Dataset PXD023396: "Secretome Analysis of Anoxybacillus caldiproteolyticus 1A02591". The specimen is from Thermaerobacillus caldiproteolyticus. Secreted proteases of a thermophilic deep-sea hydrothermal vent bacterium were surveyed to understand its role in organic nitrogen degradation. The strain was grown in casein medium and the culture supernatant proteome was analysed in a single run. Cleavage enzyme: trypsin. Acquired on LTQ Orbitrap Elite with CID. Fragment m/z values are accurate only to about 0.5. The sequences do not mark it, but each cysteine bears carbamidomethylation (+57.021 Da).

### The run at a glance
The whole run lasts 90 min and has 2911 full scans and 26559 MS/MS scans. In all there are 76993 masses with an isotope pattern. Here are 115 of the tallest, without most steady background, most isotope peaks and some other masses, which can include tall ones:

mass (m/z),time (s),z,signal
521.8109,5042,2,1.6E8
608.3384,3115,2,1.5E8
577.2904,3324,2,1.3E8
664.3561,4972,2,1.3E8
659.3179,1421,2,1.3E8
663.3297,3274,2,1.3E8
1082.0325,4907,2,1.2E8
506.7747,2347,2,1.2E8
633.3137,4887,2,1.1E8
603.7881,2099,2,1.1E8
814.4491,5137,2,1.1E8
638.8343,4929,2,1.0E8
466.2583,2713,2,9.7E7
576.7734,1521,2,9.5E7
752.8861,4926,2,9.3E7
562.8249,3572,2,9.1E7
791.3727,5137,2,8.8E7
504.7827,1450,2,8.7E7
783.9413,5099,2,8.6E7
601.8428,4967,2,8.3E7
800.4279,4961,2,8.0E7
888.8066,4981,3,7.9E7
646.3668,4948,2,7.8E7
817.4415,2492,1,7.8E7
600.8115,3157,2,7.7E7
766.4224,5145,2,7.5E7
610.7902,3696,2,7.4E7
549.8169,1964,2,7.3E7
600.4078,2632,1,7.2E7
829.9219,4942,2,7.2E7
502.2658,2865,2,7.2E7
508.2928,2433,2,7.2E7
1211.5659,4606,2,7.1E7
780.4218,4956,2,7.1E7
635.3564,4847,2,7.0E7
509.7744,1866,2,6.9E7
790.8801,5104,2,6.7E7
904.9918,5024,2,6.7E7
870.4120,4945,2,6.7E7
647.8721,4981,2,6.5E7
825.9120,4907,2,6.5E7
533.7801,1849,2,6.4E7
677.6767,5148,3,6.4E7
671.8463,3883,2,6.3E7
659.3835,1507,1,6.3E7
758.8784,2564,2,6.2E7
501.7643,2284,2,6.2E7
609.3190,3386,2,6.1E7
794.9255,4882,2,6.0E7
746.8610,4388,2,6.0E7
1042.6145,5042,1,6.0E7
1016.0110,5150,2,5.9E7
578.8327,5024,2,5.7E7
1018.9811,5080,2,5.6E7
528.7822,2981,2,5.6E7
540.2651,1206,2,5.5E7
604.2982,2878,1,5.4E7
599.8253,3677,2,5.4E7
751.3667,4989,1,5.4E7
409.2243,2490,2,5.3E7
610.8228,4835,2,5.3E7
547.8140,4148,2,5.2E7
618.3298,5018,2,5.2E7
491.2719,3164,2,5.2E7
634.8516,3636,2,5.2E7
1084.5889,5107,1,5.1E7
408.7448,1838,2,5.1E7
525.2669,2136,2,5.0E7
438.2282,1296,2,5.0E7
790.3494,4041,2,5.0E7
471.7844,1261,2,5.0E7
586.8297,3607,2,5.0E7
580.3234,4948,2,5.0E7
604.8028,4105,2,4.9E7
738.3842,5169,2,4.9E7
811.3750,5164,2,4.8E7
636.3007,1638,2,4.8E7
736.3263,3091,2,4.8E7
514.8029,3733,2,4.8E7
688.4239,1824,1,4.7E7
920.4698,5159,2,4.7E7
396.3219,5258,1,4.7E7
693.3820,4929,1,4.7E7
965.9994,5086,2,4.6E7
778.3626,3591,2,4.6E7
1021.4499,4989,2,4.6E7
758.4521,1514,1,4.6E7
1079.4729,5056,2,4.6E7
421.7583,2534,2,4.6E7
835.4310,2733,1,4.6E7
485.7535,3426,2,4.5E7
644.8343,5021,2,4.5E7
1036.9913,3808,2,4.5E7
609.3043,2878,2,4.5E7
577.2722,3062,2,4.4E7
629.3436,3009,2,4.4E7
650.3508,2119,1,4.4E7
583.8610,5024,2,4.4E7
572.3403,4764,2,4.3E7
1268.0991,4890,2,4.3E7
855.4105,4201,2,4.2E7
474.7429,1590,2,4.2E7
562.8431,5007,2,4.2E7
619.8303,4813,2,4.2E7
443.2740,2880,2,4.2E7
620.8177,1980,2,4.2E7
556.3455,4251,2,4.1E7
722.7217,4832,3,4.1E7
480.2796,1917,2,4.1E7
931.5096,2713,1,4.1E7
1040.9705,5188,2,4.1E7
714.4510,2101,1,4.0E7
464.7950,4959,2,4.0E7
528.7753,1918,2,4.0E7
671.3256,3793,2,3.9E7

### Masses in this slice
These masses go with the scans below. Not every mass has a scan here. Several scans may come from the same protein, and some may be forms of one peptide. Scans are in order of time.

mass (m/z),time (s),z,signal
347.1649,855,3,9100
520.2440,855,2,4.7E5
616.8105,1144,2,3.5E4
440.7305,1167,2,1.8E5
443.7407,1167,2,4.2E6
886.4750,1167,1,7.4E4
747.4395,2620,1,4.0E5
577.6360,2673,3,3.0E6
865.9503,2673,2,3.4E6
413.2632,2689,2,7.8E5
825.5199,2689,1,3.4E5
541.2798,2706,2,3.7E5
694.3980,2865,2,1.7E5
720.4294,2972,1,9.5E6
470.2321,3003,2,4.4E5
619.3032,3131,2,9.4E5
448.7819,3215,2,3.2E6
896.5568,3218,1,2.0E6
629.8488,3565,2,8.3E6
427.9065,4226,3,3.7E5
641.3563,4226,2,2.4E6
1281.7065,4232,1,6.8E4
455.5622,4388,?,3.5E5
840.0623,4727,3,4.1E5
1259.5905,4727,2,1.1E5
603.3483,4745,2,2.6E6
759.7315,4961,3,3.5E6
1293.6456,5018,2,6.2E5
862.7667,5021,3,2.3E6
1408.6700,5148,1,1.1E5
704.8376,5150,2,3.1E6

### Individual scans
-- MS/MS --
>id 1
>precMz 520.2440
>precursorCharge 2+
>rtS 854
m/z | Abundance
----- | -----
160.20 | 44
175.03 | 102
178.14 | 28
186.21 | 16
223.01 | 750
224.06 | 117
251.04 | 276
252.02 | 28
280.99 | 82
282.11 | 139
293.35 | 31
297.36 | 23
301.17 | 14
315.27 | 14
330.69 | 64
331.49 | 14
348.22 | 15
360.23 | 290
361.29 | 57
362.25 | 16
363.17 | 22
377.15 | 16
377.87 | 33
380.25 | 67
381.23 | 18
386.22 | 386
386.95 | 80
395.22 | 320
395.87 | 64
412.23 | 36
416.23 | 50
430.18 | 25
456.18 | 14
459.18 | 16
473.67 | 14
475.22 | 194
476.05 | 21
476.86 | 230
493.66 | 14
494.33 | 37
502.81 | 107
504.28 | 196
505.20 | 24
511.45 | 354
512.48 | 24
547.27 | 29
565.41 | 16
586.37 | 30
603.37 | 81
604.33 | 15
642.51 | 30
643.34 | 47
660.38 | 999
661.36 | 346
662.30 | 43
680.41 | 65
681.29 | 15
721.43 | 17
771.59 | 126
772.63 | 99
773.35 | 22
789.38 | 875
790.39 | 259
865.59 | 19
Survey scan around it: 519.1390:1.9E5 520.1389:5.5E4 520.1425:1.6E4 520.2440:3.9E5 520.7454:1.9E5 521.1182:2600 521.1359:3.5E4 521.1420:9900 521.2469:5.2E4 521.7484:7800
Peptide: SYEGQDGKR (0.99)
From: Single-stranded DNA-binding protein (HNR31_001118, A0A7V9Z5J9, Thermaerobacillus caldiproteolyticus)
Interpreted peaks:
y1	175.03
y3	360.23
y4	475.22
y5	603.37
y6	660.38
y6(2+)	330.69
y7	789.38
y7(2+)	395.22
y8(2+)	476.86
b2	251.04
b3	380.25
y5-17	586.37
y6-17	643.34
y7-18(2+)	386.22
b5-18	547.27
a2	223.01
precursor-18(2+)	511.45
y3 M+1	361.29
b3 M+1	381.23
y4 M+1	476.05
y5 M+1	604.33
y6 M+1	661.36
y7 M+1	790.39

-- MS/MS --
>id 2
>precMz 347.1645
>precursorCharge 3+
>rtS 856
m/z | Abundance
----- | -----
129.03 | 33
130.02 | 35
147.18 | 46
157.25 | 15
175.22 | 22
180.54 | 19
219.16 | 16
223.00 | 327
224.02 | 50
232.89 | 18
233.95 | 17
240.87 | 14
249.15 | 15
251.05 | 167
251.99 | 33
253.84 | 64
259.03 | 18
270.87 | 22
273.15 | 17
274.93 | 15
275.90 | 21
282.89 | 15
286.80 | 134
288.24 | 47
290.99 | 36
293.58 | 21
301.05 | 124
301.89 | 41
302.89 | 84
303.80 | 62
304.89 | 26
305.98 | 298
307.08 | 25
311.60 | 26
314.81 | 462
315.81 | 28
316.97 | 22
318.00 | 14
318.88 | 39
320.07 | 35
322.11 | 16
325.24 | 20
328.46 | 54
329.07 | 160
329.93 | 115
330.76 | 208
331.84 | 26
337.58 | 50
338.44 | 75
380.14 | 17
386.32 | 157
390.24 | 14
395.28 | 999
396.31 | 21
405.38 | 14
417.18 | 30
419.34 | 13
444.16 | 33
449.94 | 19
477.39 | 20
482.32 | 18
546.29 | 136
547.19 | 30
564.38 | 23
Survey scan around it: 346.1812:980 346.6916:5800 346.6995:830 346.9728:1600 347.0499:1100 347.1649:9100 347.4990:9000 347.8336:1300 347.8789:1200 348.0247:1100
Same neutral mass as scan 1, in a different charge state and at about the same time. Shared peaks include that scan's b2, y1, y6(2+) and y7(2+).
Peptide: SYEGQDGKR (0.95)
From: Single-stranded DNA-binding protein (HNR31_001118, A0A7V9Z5J9, Thermaerobacillus caldiproteolyticus)
Interpreted peaks:
y1	175.22
y6(2+)	330.76
y7(2+)	395.28
b2	251.05
y7-18(2+)	386.32
a2	223.00

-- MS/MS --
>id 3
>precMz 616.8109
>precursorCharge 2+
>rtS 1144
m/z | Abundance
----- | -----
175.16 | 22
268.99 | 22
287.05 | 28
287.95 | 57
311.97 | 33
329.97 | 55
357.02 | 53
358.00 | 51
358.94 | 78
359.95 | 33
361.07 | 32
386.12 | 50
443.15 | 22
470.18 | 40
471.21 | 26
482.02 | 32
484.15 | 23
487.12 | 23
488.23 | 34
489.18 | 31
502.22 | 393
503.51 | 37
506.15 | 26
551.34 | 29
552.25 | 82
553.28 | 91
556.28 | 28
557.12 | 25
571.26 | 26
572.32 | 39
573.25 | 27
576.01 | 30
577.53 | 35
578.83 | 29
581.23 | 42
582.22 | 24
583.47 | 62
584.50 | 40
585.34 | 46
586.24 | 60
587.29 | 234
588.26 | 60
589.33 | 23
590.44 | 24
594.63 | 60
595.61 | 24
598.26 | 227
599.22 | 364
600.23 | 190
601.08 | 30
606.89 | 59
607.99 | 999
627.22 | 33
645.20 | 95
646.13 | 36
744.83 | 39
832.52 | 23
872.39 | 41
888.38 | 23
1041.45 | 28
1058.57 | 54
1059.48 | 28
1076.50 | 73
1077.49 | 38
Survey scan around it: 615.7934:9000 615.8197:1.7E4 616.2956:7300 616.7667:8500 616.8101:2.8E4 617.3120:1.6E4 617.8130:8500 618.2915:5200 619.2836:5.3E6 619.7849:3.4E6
Peptide: RPFTNQQGER (0.99)
From: Single-stranded DNA-binding protein (HNR31_001118, A0A7V9Z5J9, Thermaerobacillus caldiproteolyticus)
Interpreted peaks:
y1	175.16
y9	1076.50
b4	502.22
b7	872.39
b4-18	484.15
b5-18	598.26
b9-17	1041.45
b5-17 or y5-18	599.22
precursor-18(2+)	607.99
y9 M+1	1077.49

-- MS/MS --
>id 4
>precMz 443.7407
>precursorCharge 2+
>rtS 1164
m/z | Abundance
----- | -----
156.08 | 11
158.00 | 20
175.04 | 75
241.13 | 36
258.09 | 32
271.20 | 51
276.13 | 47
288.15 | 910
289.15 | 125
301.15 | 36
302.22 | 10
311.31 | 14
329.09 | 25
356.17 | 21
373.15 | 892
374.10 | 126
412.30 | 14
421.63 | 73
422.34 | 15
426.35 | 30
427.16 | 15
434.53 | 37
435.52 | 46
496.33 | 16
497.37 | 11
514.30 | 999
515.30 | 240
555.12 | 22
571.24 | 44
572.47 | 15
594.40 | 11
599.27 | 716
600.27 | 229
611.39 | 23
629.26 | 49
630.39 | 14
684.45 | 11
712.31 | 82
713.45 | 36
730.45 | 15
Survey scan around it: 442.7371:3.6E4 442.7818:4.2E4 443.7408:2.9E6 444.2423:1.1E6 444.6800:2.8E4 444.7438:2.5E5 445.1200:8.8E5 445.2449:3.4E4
Peptide: TRDPELR (0.95)
From: Single-stranded DNA-binding protein (HNR31_001118, A0A7V9Z5J9, Thermaerobacillus caldiproteolyticus)
Interpreted peaks:
y1	175.04
y2	288.15
y4	514.30
y5	629.26
b2	258.09
b3	373.15
b5	599.27
b6	712.31
y2-17	271.20
y5-18	611.39
b2-17	241.13
b3-17	356.17
a5	571.24
b3 M+1	374.10
y4 M+1	515.30
b5 M+1	600.27
y5 M+1	630.39
b6 M+1	713.45

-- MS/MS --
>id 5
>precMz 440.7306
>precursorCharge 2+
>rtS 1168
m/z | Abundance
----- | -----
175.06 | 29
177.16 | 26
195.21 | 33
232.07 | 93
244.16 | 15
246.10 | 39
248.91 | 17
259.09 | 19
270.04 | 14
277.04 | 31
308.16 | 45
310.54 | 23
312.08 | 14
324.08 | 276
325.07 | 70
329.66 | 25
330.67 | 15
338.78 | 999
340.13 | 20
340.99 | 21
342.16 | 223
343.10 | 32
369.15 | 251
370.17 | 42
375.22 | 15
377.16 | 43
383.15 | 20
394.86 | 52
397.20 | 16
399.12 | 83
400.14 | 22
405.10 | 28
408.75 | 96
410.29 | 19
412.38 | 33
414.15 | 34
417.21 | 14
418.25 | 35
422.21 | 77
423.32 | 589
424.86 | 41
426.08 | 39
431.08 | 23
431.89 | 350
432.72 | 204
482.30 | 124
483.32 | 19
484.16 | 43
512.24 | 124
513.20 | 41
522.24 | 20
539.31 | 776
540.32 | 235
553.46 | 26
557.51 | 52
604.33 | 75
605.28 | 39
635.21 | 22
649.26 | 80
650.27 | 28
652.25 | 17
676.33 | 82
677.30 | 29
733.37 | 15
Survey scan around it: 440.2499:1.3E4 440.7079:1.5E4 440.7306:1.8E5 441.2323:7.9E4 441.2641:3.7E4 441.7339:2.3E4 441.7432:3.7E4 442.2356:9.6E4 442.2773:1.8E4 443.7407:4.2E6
Peptide: GFHGIHGR (0.99)
From: 2-oxoglutarate ferredoxin oxidoreductase subunit beta (HNR31_003390, A0A7V9Z9I2, Thermaerobacillus caldiproteolyticus)
Interpreted peaks:
y1	175.06
y2	232.07
y3	369.15
y4	482.30
y5	539.31
y6	676.33
y6(2+)	338.78
b3	342.16
b4	399.12
b5	512.24
b6	649.26
b3-18	324.08
a2	177.16
precursor-18(2+)	431.89
y3 M+1	370.17
b4 M+1	400.14
y4 M+1	483.32
b5 M+1	513.20
y5 M+1	540.32
b6 M+1	650.27
y6 M+1	677.30

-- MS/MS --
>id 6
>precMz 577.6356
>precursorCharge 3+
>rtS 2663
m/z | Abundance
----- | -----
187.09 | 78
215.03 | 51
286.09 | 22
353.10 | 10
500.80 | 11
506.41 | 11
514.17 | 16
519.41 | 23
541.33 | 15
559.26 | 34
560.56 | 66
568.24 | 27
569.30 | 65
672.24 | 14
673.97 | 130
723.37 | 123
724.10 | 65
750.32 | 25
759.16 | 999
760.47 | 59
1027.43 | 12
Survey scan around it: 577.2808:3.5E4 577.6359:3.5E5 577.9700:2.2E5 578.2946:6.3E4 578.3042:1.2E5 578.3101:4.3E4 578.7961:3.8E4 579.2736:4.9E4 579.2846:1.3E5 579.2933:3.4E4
Peptide: TLAVNRPFTNQQGER (0.90)
From: Single-stranded DNA-binding protein (HNR31_001118, A0A7V9Z5J9, Thermaerobacillus caldiproteolyticus)
Interpreted peaks:
y11(2+)	673.97
y12(2+)	723.37
y13(2+)	759.16
b2	215.03
a2	187.09

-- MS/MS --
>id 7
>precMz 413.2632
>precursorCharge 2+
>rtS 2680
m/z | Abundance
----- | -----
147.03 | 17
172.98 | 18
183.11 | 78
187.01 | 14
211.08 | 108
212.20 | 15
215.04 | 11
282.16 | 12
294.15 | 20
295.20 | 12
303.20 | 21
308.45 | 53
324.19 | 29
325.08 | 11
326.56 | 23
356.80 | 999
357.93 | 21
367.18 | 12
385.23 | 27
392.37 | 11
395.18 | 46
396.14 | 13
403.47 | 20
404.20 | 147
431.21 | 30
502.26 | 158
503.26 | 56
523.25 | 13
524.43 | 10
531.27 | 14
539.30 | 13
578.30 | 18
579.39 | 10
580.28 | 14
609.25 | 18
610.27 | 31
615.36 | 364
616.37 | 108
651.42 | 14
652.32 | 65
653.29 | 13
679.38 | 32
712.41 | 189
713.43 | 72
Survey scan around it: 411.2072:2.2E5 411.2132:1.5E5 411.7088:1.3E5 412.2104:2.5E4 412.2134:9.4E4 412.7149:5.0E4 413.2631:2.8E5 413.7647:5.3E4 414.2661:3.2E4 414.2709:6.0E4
Peptide: LPIAQGVK (0.99)
From: 2-oxoglutarate ferredoxin oxidoreductase subunit beta (HNR31_003390, A0A7V9Z9I2, Thermaerobacillus caldiproteolyticus)
Interpreted peaks:
y3	303.20
y4	431.21
y5	502.26
y6	615.36
y7	712.41
y7(2+)	356.80
b2	211.08
b3	324.19
b4	395.18
b7	679.38
a2	183.11
precursor-18(2+)	404.20
b4 M+1	396.14
y5 M+1	503.26
y6 M+1	616.37
y7 M+1	713.43

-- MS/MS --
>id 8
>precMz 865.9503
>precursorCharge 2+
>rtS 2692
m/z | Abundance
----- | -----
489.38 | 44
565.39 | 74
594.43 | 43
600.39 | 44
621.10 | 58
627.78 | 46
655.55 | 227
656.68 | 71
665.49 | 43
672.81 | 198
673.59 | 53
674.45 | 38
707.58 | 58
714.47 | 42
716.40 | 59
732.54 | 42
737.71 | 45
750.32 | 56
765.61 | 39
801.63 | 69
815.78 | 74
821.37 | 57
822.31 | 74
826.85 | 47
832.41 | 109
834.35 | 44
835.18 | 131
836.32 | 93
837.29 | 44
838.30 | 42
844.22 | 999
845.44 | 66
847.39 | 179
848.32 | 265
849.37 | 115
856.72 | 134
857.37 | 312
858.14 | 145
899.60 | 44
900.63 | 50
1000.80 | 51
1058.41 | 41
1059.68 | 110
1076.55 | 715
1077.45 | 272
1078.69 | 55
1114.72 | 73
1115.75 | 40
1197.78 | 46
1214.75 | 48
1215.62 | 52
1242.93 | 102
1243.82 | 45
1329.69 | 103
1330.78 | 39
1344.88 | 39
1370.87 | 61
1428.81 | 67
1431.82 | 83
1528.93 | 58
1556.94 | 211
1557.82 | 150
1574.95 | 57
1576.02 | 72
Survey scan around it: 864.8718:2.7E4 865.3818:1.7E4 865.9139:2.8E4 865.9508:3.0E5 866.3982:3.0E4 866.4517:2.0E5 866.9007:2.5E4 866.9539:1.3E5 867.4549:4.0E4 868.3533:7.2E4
Compared with scan 3, this peptide measures about 498.28 Da heavier. Shared peaks include that scan's y9. Moved by the same mass: that scan's b4 to 1000.80 (b9 here), b7 to 1370.87 (b12 here).
Peptide: TLAVNRPFTNQQGER (0.99)
From: Single-stranded DNA-binding protein (HNR31_001118, A0A7V9Z5J9, Thermaerobacillus caldiproteolyticus)
Interpreted peaks:
y4	489.38
y7	832.41
y9	1076.55
b6	655.55
b8	899.60
b9	1000.80
b10	1114.72
b11	1242.93
b12	1370.87
b14	1556.94
y5-17	600.39
y9-17	1059.68
y10-17	1215.62
y11-17	1329.69
y12-17	1428.81
a14	1528.93
precursor-18(2+)	857.37
b6 M+1	656.68
y9 M+1	1077.45
b10 M+1	1115.75
b11 M+1	1243.82
y11-17 M+1	1330.78
b14 M+1	1557.82

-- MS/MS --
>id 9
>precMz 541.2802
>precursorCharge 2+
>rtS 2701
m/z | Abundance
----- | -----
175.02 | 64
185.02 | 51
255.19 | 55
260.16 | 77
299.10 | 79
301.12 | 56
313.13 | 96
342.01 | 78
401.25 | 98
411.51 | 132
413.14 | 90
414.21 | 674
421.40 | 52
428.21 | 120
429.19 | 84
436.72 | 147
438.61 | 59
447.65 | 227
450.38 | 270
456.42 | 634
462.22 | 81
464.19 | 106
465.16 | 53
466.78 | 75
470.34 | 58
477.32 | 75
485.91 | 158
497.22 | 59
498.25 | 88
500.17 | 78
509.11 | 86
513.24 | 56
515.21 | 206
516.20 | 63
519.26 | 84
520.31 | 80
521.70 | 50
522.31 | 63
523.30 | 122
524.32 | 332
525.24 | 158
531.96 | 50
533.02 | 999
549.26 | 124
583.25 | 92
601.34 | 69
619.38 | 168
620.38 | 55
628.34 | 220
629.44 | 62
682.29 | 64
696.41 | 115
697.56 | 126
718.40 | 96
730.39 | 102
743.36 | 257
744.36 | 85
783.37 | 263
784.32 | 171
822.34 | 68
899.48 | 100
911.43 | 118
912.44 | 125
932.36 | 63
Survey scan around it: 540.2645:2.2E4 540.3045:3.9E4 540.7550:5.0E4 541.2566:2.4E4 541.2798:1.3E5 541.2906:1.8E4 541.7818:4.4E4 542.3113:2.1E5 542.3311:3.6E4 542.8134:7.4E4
Peptide: VAQSFSSDLK (0.99)
From: 2-oxoglutarate ferredoxin oxidoreductase subunit beta (HNR31_003390, A0A7V9Z9I2, Thermaerobacillus caldiproteolyticus)
Interpreted peaks:
y2	260.16
y4	462.22
y5	549.26
y6	696.41
y7	783.37
y8	911.43
y8(2+)	456.42
b3	299.10
b8	822.34
b5-18	515.21
y7 M+1	784.32

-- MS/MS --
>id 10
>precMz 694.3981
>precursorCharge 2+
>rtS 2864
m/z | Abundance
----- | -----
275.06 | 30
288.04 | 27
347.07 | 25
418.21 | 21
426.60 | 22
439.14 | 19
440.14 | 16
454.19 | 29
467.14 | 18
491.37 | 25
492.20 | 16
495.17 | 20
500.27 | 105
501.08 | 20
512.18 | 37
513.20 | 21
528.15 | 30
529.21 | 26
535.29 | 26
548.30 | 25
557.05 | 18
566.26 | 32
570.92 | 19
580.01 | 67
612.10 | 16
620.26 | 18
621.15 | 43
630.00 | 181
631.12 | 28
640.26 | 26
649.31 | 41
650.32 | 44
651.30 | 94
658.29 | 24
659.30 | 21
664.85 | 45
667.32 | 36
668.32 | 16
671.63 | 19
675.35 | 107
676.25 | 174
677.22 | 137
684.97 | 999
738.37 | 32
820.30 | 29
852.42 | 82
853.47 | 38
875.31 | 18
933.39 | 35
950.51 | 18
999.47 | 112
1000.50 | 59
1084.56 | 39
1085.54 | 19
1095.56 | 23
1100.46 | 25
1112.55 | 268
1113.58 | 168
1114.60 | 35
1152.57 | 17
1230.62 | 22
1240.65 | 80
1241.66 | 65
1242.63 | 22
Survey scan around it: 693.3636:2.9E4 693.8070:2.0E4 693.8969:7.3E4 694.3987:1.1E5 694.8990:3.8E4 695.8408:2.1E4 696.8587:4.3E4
Peptide: RPAENVANFLKK with an M+1 precursor (0.99)
From: Single-stranded DNA-binding protein (HNR31_001118, A0A7V9Z5J9, Thermaerobacillus caldiproteolyticus)
Interpreted peaks:
y2	275.06
y4	535.29
y11	1230.62
b4	454.19
b6	667.32
b7	738.37
b8	852.42
b9	999.47
b9(2+)	500.27
b10	1112.55
b11	1240.65
b6-17	650.32
b10-17	1095.56
a10	1084.56
precursor-18(2+)	684.97
b6 M+1	668.32
b8 M+1	853.47
b9 M+1	1000.50
b10 M+1	1113.58
b11 M+1	1241.66

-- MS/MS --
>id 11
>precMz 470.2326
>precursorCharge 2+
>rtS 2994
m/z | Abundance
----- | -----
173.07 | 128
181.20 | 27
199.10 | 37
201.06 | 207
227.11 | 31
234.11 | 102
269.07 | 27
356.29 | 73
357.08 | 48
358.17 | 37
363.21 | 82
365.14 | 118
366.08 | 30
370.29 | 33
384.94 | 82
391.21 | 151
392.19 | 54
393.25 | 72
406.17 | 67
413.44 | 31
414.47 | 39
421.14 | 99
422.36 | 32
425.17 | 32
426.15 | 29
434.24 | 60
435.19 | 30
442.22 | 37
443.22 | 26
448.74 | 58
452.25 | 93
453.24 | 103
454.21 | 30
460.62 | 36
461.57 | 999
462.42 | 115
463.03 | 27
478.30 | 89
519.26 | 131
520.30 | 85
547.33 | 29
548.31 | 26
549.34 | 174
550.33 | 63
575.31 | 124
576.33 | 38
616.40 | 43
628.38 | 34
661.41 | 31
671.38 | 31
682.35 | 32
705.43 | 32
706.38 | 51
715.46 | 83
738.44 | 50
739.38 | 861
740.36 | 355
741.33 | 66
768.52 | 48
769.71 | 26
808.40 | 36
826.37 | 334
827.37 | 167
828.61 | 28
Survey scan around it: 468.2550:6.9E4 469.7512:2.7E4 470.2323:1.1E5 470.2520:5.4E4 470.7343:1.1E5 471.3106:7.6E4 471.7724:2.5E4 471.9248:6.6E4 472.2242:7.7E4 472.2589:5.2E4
Peptide: ISGYIHSY (0.99)
From: 2-oxoglutarate ferredoxin oxidoreductase subunit beta (HNR31_003390, A0A7V9Z9I2, Thermaerobacillus caldiproteolyticus)
Interpreted peaks:
y2	269.07
y3	406.17
y4	519.26
y5	682.35
y6	739.38
y7	826.37
b2	201.06
b4	421.14
b6	671.38
y7-18	808.40
a2	173.07
a4	393.25
precursor-18(2+)	461.57
y6 M+1	740.36
y7 M+1	827.37

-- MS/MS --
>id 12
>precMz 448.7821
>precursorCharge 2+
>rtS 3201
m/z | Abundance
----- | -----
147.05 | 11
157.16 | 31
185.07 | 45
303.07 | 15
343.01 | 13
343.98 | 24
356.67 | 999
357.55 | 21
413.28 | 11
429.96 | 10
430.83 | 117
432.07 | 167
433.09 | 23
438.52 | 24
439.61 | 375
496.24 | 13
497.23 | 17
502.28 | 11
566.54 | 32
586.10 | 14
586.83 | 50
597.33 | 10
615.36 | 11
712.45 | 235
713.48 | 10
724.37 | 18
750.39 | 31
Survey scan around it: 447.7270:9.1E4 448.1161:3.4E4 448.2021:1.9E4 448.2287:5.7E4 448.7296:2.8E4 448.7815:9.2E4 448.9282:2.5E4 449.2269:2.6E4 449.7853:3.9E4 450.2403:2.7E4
Relative to scan 7, the neutral mass is about 71.04 Da heavier. Recurring here: scan 7's y7 and y7(2+). Moved by the same mass: scan 7's b7 to 750.39 (b8 here).
Peptide: ALPIAQGVK (0.99)
From: 2-oxoglutarate ferredoxin oxidoreductase subunit beta (HNR31_003390, A0A7V9Z9I2, Thermaerobacillus caldiproteolyticus)
Interpreted peaks:
y1	147.05
y7	712.45
y7(2+)	356.67
b2	185.07
b8	750.39
a2	157.16
precursor-18(2+)	439.61
y7 M+1	713.48

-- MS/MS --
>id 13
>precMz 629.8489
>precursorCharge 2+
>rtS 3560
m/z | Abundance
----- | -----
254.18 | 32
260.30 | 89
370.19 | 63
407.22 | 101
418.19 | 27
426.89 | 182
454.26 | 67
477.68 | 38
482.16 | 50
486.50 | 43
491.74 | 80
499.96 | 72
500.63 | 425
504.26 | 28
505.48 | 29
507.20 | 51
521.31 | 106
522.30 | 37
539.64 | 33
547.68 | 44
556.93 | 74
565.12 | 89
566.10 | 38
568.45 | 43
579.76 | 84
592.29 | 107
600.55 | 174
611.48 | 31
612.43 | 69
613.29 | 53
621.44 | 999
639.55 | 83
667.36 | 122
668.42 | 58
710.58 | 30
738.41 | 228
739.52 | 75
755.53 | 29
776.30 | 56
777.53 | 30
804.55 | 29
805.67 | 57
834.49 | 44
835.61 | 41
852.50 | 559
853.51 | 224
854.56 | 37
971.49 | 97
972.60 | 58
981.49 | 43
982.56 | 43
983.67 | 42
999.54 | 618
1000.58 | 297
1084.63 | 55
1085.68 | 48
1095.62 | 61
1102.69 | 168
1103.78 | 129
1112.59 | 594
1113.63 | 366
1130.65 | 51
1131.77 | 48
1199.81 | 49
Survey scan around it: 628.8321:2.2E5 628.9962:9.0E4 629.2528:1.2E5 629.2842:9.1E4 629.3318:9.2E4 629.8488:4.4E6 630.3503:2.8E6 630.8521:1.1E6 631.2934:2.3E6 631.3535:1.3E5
Peptide: RPAENVANFLK (0.99)
From: Single-stranded DNA-binding protein (HNR31_001118, A0A7V9Z5J9, Thermaerobacillus caldiproteolyticus)
Interpreted peaks:
y2	260.30
y3	407.22
y4	521.31
y5	592.29
y10	1102.69
b2	254.18
b4	454.26
b5	568.45
b6	667.36
b7	738.41
b8	852.50
b8(2+)	426.89
b9	999.54
b9(2+)	500.63
b10	1112.59
y4-17	504.26
b8-18	834.49
b9-18	981.49
b9-17	982.56
b10-17	1095.62
a9	971.49
y4 M+1	522.30
b6 M+1	668.42
b7 M+1	739.52
b8 M+1	853.51
b9 M+1	1000.58
y10 M+1	1103.78
b10 M+1	1113.63

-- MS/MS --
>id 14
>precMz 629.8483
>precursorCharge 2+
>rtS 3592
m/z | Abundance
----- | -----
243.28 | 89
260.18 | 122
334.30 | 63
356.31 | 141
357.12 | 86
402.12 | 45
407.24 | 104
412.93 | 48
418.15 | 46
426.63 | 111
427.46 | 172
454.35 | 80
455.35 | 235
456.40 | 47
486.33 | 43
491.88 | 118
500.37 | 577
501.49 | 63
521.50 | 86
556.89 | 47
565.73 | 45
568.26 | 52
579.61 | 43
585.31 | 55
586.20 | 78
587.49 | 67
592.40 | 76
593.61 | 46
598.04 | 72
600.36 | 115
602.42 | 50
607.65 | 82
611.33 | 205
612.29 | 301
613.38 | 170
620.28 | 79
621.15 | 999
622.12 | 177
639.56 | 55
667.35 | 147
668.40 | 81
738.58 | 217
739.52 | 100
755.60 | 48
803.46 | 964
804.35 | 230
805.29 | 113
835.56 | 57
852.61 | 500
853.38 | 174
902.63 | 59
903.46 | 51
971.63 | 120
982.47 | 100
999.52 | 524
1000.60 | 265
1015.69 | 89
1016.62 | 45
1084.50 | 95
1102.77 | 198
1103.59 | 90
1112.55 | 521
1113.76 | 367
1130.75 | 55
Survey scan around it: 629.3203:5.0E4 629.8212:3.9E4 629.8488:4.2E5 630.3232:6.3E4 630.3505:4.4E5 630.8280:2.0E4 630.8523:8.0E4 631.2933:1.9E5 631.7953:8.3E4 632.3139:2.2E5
Same precursor as scan 13. The peaks in common include that scan's b9, b9(2+), b10, y2, y3, y4, y5 and y10.
Peptide: RPAENVANFLK (0.99)
From: Single-stranded DNA-binding protein (HNR31_001118, A0A7V9Z5J9, Thermaerobacillus caldiproteolyticus)
Interpreted peaks:
y2	260.18
y3	407.24
y4	521.50
y5	592.40
y10	1102.77
b4	454.35
b5	568.26
b6	667.35
b7	738.58
b8	852.61
b9	999.52
b9(2+)	500.37
b10	1112.55
b8-17	835.56
b9-17	982.47
y10-18 or a10	1084.50
precursor-18(2+)	621.15
b6 M+1	668.40
b7 M+1	739.52
b9 M+1	1000.60
y10 M+1	1103.59

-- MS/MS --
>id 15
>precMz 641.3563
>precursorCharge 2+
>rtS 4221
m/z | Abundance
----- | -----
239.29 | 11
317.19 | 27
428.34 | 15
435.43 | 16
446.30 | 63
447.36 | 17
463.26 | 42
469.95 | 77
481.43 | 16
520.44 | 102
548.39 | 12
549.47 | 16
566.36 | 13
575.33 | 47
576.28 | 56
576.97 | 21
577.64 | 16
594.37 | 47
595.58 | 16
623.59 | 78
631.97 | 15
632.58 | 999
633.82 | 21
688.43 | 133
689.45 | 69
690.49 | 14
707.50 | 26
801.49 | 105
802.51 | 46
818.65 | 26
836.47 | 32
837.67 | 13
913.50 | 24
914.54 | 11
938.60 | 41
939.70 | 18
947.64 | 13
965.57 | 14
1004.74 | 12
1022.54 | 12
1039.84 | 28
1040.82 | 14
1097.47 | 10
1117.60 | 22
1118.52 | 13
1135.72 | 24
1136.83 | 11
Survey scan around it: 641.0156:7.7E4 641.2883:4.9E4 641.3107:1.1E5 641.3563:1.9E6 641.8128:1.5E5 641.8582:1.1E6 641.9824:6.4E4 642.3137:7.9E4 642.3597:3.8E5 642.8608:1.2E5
Peptide: ELTHLIEEGIK (0.99)
From: 2-oxoglutarate ferredoxin oxidoreductase subunit beta (HNR31_003390, A0A7V9Z9I2, Thermaerobacillus caldiproteolyticus)
Interpreted peaks:
y3	317.19
y4	446.30
y5	575.33
y6	688.43
y7	801.49
y8	938.60
y8(2+)	469.95
y9(2+)	520.44
y10(2+)	576.97
b5	594.37
b6	707.50
b7	836.47
b8	965.57
b4-18	463.26
b5-18	576.28
b10-18	1117.60
precursor-18(2+)	632.58
y4 M+1	447.36
y7 M+1	802.51
y8 M+1	939.70
b10-18 M+1	1118.52

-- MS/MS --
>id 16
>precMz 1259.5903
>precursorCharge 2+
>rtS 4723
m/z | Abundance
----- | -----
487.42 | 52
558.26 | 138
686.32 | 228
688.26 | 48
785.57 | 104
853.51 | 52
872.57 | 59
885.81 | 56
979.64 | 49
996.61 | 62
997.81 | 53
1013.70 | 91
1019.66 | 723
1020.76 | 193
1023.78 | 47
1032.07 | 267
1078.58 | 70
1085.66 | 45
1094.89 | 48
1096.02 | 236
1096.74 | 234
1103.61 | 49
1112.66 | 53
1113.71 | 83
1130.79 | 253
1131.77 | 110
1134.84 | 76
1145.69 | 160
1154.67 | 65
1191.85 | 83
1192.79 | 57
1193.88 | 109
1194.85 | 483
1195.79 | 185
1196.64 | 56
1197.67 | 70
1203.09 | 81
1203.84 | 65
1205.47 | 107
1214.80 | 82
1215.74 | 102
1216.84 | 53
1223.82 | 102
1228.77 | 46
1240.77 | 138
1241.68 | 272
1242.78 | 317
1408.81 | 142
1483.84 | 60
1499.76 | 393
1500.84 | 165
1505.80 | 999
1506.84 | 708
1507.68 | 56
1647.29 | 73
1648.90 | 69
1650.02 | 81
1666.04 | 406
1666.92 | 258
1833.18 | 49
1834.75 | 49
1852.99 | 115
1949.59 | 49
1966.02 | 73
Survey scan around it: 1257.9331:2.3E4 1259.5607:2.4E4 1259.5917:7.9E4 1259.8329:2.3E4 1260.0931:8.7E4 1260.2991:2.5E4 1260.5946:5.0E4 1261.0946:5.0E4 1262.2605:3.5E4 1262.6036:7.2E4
Peptide: NNVKPNWCPGCGDFSVQAAIQR (0.99)
From: 2-oxoglutarate ferredoxin oxidoreductase subunit beta (HNR31_003390, A0A7V9Z9I2, Thermaerobacillus caldiproteolyticus)
Interpreted peaks:
y4	487.42
y5	558.26
y6	686.32
y7	785.57
y8	872.57
y9	1019.66
y10	1134.84
y11	1191.85
y13	1408.81
y14	1505.80
y15	1666.04
y17	1966.02
y18(2+)	1032.07
y19(2+)	1096.02
y20(2+)	1145.69
b7	853.51
b8	1013.70
b13	1499.76
y15-17	1648.90
y16-17	1834.75
y21-18(2+)	1193.88
b8-17	996.61
y9 M+1	1020.76
y11 M+1	1192.79
b13 M+1	1500.84
y14 M+1	1506.84
y15-17 M+1	1650.02
y15 M+1	1666.92

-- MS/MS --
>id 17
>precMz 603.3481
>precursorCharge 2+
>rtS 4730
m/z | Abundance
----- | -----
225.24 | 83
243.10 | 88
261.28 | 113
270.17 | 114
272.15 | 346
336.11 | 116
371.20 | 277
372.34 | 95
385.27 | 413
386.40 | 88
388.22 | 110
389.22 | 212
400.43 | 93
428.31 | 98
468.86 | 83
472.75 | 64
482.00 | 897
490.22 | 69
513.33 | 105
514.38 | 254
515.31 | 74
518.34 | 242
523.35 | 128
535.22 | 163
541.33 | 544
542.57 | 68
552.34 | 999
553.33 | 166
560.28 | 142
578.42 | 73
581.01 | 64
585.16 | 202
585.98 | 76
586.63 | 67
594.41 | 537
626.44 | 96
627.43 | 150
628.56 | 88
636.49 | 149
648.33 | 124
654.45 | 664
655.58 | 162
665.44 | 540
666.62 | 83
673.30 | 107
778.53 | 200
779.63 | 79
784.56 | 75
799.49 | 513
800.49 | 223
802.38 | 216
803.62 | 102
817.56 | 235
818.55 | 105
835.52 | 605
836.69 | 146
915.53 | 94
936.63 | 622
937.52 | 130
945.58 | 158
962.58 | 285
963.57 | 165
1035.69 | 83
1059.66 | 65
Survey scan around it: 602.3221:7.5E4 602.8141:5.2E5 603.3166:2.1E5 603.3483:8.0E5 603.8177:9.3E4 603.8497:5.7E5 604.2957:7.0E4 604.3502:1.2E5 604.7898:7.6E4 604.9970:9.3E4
Peptide: GLVTGLIYQNK (0.99)
From: 2-oxoglutarate ferredoxin oxidoreductase subunit beta (HNR31_003390, A0A7V9Z9I2, Thermaerobacillus caldiproteolyticus)
Interpreted peaks:
y2	261.28
y3	389.22
y4	552.34
y5	665.44
y6	778.53
y7	835.52
y8	936.63
y8(2+)	468.86
y9	1035.69
y9(2+)	518.34
b3	270.17
b4	371.20
b5	428.31
b6	541.33
b7	654.45
b8	817.56
b9	945.58
b10	1059.66
y2-18	243.10
b6-18	523.35
b7-18	636.49
b8-18	799.49
a7	626.44
precursor-18(2+)	594.41
b4 M+1	372.34
y4 M+1	553.33
b7 M+1	655.58
y5 M+1	666.62
y6 M+1	779.63
b8-18 M+1	800.49
b8 M+1	818.55
y7 M+1	836.69
y8 M+1	937.52

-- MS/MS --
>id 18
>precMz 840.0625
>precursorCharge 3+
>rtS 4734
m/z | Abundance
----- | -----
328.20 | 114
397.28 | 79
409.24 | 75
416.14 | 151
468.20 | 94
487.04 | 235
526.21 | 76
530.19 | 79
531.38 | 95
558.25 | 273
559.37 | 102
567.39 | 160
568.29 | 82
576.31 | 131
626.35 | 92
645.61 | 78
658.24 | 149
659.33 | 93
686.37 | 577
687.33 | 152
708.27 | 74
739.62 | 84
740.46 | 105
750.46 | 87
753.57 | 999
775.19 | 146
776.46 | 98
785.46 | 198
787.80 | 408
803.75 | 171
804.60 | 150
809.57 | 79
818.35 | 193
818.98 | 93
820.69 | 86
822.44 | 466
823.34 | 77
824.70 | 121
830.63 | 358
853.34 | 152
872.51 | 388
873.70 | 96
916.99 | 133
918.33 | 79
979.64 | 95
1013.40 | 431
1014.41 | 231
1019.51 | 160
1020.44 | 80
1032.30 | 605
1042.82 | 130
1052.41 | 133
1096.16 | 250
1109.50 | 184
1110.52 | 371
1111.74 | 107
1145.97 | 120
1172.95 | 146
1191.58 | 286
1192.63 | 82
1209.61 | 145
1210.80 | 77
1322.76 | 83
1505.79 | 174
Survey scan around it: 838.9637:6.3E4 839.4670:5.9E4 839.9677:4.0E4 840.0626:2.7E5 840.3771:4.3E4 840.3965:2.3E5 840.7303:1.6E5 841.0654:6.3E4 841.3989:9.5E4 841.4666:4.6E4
The same neutral mass as scan 16, in a different charge state and at about the same time. Shared peaks include that scan's y7, y8, y9, y11, y14, y18(2+), y19(2+) and y20(2+).
Peptide: NNVKPNWCPGCGDFSVQAAIQR (0.99)
From: 2-oxoglutarate ferredoxin oxidoreductase subunit beta (HNR31_003390, A0A7V9Z9I2, Thermaerobacillus caldiproteolyticus)
Interpreted peaks:
y3	416.14
y5	558.25
y6	686.37
y7	785.46
y8	872.51
y9	1019.51
y11	1191.58
y14	1505.79
y14(2+)	753.57
y18(2+)	1032.30
y19(2+)	1096.16
y20(2+)	1145.97
b3	328.20
b7	853.34
b8	1013.40
b9	1110.52
b13(2+)	750.46
b16(2+)	916.99
b19(2+)	1052.41
b21(2+)	1172.95
y5 M+1	559.37
y6 M+1	687.33
y8 M+1	873.70
b8 M+1	1014.41
y9 M+1	1020.44
y11 M+1	1192.63

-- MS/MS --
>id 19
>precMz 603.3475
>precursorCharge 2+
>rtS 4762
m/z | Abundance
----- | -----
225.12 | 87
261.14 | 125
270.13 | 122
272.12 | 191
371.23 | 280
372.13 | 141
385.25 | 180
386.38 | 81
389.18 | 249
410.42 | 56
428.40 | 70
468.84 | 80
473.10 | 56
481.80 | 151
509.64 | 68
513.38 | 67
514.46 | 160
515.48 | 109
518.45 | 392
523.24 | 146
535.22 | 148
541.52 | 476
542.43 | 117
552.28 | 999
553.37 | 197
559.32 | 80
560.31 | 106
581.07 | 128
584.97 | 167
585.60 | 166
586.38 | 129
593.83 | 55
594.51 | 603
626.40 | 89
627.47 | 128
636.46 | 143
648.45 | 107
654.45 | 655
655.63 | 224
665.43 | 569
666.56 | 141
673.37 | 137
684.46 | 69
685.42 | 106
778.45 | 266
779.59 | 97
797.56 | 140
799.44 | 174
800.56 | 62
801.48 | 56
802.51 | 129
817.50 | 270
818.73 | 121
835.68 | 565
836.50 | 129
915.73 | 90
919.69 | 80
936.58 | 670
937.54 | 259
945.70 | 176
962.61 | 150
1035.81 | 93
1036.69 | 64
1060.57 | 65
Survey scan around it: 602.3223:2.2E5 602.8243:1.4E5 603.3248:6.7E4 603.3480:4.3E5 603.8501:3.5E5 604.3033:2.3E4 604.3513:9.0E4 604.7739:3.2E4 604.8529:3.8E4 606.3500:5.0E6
Same precursor as scan 17. The peaks in common include that scan's y3, y4, y5, y6, y7, y8, y8(2+) and y9(2+).
Peptide: GLVTGLIYQNK (0.99)
From: 2-oxoglutarate ferredoxin oxidoreductase subunit beta (HNR31_003390, A0A7V9Z9I2, Thermaerobacillus caldiproteolyticus)
Interpreted peaks:
y2	261.14
y3	389.18
y4	552.28
y5	665.43
y6	778.45
y7	835.68
y8	936.58
y8(2+)	468.84
y9(2+)	518.45
b3	270.13
b4	371.23
b5	428.40
b6	541.52
b7	654.45
b8	817.50
b9	945.70
b7-18	636.46
b8-18	799.44
a6	513.38
a7	626.40
precursor-18(2+)	594.51
b6 M+1	542.43
y4 M+1	553.37
b7 M+1	655.63
y5 M+1	666.56
y6 M+1	779.59
b8-18 M+1	800.56
y7 M+1	836.50
y8 M+1	937.54

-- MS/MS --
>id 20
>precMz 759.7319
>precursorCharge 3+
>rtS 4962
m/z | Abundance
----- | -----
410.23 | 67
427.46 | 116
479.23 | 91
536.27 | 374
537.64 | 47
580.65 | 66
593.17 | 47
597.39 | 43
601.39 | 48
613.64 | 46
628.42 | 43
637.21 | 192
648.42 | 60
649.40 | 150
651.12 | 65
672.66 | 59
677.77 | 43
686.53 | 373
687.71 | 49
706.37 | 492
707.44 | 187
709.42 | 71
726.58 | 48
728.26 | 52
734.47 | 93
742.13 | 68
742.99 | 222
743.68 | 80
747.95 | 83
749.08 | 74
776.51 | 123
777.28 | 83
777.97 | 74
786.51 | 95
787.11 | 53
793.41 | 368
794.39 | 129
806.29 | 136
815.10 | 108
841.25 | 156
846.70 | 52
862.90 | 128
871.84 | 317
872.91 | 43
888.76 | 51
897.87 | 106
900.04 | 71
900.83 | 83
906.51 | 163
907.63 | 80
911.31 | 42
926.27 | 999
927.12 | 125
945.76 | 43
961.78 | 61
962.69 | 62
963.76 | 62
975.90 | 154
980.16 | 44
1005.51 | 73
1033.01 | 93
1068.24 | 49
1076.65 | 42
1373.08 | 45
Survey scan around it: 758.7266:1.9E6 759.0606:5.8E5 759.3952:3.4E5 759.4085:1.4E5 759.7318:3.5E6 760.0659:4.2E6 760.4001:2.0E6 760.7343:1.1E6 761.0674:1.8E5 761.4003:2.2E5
Peptide: AAANVGLEPHQLAVISGIGCSGR (0.99)
From: 2-oxoglutarate ferredoxin oxidoreductase subunit beta (HNR31_003390, A0A7V9Z9I2, Thermaerobacillus caldiproteolyticus)
Interpreted peaks:
y4	479.23
y5	536.27
y6	649.40
y7	706.37
y8	793.41
y9	906.51
y10	1005.51
y11	1076.65
y15(2+)	776.51
y16(2+)	841.25
y17(2+)	897.87
y18(2+)	926.27
y19(2+)	975.90
y20(2+)	1033.01
y21(2+)	1068.24
b7	597.39
b12(2+)	601.39
b13(2+)	637.21
b14(2+)	686.53
b15(2+)	742.99
b16(2+)	786.51
b17(2+)	815.10
b18(2+)	871.84
b19(2+)	900.04
b20(2+)	980.16
b5-17	410.23
b8-17	709.42
y7 M+1	707.44
y8 M+1	794.39
y9 M+1	907.63

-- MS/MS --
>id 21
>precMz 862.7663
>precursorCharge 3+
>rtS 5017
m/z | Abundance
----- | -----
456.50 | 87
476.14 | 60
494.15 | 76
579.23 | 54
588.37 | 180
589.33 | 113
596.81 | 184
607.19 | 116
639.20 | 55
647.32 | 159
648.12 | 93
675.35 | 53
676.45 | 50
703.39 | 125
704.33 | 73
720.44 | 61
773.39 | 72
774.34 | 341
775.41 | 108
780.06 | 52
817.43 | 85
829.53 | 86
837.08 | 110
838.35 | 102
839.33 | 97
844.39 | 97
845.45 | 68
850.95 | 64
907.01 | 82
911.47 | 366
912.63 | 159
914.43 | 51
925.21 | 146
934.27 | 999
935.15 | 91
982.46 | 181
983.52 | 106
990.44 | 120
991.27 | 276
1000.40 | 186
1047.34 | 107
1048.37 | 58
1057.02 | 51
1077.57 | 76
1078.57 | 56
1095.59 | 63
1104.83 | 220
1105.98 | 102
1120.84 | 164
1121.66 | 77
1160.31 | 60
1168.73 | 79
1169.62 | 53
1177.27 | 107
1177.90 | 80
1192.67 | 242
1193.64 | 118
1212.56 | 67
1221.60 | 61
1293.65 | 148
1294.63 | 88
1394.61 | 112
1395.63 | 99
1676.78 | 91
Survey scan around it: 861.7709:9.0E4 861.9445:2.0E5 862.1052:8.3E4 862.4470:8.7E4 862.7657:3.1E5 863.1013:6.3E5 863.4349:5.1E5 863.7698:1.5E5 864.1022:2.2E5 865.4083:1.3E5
Peptide: SYQDLIHGYSETPLAHADLQLSK (0.99)
From: 2-oxoglutarate ferredoxin oxidoreductase subunit beta (HNR31_003390, A0A7V9Z9I2, Thermaerobacillus caldiproteolyticus)
Interpreted peaks:
y5	588.37
y6	703.39
y7	774.34
y8	911.47
y8(2+)	456.50
y9	982.46
y10	1095.59
y11	1192.67
y11(2+)	596.81
y15(2+)	837.08
y17(2+)	934.27
y18(2+)	990.44
y19(2+)	1047.34
y20(2+)	1104.83
b4	494.15
b5	607.19
b6	720.44
b8	914.43
b12	1394.61
b15(2+)	838.35
b16(2+)	907.01
b18(2+)	1000.40
b20(2+)	1120.84
b21(2+)	1177.27
b4-18	476.14
b15-18(2+)	829.53
a5	579.23
b11(2+) or y12(2+)	647.32
y12 or b11	1293.65
y6 M+1	704.33
y7 M+1	775.41
y8 M+1	912.63
y9 M+1	983.52
y11 M+1	1193.64
b12 M+1	1395.63

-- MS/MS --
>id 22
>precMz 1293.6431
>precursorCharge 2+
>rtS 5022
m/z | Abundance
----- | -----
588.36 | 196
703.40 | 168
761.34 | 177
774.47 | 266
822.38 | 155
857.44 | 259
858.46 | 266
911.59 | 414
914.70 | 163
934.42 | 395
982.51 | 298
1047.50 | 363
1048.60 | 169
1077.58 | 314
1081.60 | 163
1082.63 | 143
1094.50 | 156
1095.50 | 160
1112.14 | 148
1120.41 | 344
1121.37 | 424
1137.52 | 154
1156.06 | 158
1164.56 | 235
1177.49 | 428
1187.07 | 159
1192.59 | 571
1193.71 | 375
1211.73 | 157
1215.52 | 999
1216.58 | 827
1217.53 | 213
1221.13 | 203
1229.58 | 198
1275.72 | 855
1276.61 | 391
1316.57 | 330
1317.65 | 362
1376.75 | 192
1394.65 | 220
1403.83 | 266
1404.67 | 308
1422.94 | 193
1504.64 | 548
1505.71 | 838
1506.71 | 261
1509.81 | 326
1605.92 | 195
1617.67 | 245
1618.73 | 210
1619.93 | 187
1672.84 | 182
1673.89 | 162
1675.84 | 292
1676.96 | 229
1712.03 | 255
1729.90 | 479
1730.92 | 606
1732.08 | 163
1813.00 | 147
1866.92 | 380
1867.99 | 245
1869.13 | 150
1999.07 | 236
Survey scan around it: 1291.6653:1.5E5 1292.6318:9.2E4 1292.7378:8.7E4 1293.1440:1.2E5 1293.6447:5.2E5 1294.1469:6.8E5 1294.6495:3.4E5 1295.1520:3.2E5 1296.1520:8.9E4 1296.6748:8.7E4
Same neutral mass as scan 21, in a different charge state and at about the same time. Recurring here: that scan's b12, y5, y6, y7, y8, y9, y11 and y17(2+).
Peptide: SYQDLIHGYSETPLAHADLQLSK (0.99)
From: 2-oxoglutarate ferredoxin oxidoreductase subunit beta (HNR31_003390, A0A7V9Z9I2, Thermaerobacillus caldiproteolyticus)
Interpreted peaks:
y5	588.36
y6	703.40
y7	774.47
y8	911.59
y9	982.51
y11	1192.59
y14	1509.81
y15	1672.84
y16	1729.90
y17	1866.92
y17(2+)	934.42
b7	857.44
b9	1077.58
b10	1164.56
b12	1394.65
b15	1675.84
b16	1813.00
b18	1999.07
y19(2+) or b19-18(2+)	1047.50
y10 or y20-18(2+)	1095.50
y11 M+1	1193.71
y15 M+1	1673.89
b15 M+1	1676.96
y16 M+1	1730.92
y17 M+1	1867.99

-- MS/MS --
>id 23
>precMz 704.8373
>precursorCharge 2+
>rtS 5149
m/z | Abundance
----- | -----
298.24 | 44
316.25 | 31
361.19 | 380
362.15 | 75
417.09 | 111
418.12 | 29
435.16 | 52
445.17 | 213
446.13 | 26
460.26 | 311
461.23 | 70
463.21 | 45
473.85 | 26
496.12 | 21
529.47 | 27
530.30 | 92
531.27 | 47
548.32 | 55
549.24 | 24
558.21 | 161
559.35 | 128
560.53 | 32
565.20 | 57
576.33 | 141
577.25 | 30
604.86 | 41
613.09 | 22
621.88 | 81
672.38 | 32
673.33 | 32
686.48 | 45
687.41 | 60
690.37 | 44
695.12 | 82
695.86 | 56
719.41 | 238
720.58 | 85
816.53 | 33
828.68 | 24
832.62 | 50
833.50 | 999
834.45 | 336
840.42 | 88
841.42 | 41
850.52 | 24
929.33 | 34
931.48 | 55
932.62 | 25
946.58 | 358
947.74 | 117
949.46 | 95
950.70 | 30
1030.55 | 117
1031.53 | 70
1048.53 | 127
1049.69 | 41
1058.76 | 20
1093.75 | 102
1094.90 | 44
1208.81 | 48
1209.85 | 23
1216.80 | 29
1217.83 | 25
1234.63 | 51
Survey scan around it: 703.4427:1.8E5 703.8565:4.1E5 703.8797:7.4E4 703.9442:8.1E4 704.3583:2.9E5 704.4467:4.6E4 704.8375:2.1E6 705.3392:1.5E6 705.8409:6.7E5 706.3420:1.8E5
Peptide: EADFINCVVWR (0.99)
From: Single-stranded DNA-binding protein (HNR31_001118, A0A7V9Z5J9, Thermaerobacillus caldiproteolyticus)
Interpreted peaks:
y2	361.19
y3	460.26
y4	559.35
y5	719.41
y6	833.50
y7	946.58
y7(2+)	473.85
y8	1093.75
y9(2+)	604.86
b3	316.25
b4	463.21
b5	576.33
b6	690.37
b7	850.52
b8	949.46
b9	1048.53
b10	1234.63
b3-18	298.24
b4-18	445.17
b5-18	558.21
b6-18	672.38
b6-17	673.33
b8-18	931.48
b9-18	1030.55
a4	435.16
a5	548.32
precursor-18(2+)	695.86
y2 M+1	362.15
b4-18 M+1	446.13
y3 M+1	461.23
y4 M+1	560.53
b5 M+1	577.25
y5 M+1	720.58
y6 M+1	834.45
b8-18 M+1	932.62
y7 M+1	947.74
b9 M+1	1049.69
y8 M+1	1094.90

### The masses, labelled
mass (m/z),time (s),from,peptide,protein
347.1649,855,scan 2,SYEGQDGKR,Single-stranded DNA-binding protein (A0A7V9Z5J9)
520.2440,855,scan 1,SYEGQDGKR,Single-stranded DNA-binding protein (A0A7V9Z5J9)
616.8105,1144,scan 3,RPFTNQQGER,Single-stranded DNA-binding protein (A0A7V9Z5J9)
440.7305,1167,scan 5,GFHGIHGR,2-oxoglutarate ferredoxin oxidoreductase subunit beta (A0A7V9Z9I2)
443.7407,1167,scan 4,TRDPELR,Single-stranded DNA-binding protein (A0A7V9Z5J9)
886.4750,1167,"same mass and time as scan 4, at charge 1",TRDPELR,Single-stranded DNA-binding protein (A0A7V9Z5J9)
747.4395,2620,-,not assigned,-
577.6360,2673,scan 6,TLAVNRPFTNQQGER,Single-stranded DNA-binding protein (A0A7V9Z5J9)
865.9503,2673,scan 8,TLAVNRPFTNQQGER,Single-stranded DNA-binding protein (A0A7V9Z5J9)
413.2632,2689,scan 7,LPIAQGVK,2-oxoglutarate ferredoxin oxidoreductase subunit beta (A0A7V9Z9I2)
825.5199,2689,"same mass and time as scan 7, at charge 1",LPIAQGVK,2-oxoglutarate ferredoxin oxidoreductase subunit beta (A0A7V9Z9I2)
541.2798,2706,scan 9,VAQSFSSDLK,2-oxoglutarate ferredoxin oxidoreductase subunit beta (A0A7V9Z9I2)
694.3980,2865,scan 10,RPAENVANFLKK with an M+1 precursor,Single-stranded DNA-binding protein (A0A7V9Z5J9)
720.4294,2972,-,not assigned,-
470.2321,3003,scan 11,ISGYIHSY,2-oxoglutarate ferredoxin oxidoreductase subunit beta (A0A7V9Z9I2)
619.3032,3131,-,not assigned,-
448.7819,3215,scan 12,ALPIAQGVK,2-oxoglutarate ferredoxin oxidoreductase subunit beta (A0A7V9Z9I2)
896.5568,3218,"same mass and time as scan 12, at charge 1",ALPIAQGVK,2-oxoglutarate ferredoxin oxidoreductase subunit beta (A0A7V9Z9I2)
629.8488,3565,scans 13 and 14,RPAENVANFLK,Single-stranded DNA-binding protein (A0A7V9Z5J9)
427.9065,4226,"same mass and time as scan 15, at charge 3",ELTHLIEEGIK,2-oxoglutarate ferredoxin oxidoreductase subunit beta (A0A7V9Z9I2)
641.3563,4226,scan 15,ELTHLIEEGIK,2-oxoglutarate ferredoxin oxidoreductase subunit beta (A0A7V9Z9I2)
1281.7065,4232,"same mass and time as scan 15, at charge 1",ELTHLIEEGIK,2-oxoglutarate ferredoxin oxidoreductase subunit beta (A0A7V9Z9I2)
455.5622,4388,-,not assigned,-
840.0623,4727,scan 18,NNVKPNWCPGCGDFSVQAAIQR,2-oxoglutarate ferredoxin oxidoreductase subunit beta (A0A7V9Z9I2)
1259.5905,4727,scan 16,NNVKPNWCPGCGDFSVQAAIQR,2-oxoglutarate ferredoxin oxidoreductase subunit beta (A0A7V9Z9I2)
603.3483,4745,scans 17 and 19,GLVTGLIYQNK,2-oxoglutarate ferredoxin oxidoreductase subunit beta (A0A7V9Z9I2)
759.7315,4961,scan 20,AAANVGLEPHQLAVISGIGCSGR,2-oxoglutarate ferredoxin oxidoreductase subunit beta (A0A7V9Z9I2)
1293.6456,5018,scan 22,SYQDLIHGYSETPLAHADLQLSK,2-oxoglutarate ferredoxin oxidoreductase subunit beta (A0A7V9Z9I2)
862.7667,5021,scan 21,SYQDLIHGYSETPLAHADLQLSK,2-oxoglutarate ferredoxin oxidoreductase subunit beta (A0A7V9Z9I2)
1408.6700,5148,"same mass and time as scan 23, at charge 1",EADFINCVVWR,Single-stranded DNA-binding protein (A0A7V9Z5J9)
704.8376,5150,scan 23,EADFINCVVWR,Single-stranded DNA-binding protein (A0A7V9Z5J9)

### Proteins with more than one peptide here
- Scans 1, 2, 3, 4, 6, 8, 10, 13, 14 and 23: 7 peptides of Single-stranded DNA-binding protein (HNR31_001118, A0A7V9Z5J9, Thermaerobacillus caldiproteolyticus). These scans cover residues 12-18, 30-67 and 81-89 of its 164 residues.
- Scans 5, 7, 9, 11, 12, 15, 16, 17, 18, 19, 20, 21 and 22: 10 peptides of 2-oxoglutarate ferredoxin oxidoreductase subunit beta (HNR31_003390, A0A7V9Z9I2, Thermaerobacillus caldiproteolyticus). These scans cover residues 9-78, 166-186, 241-251 and 255-277 of its 288 residues.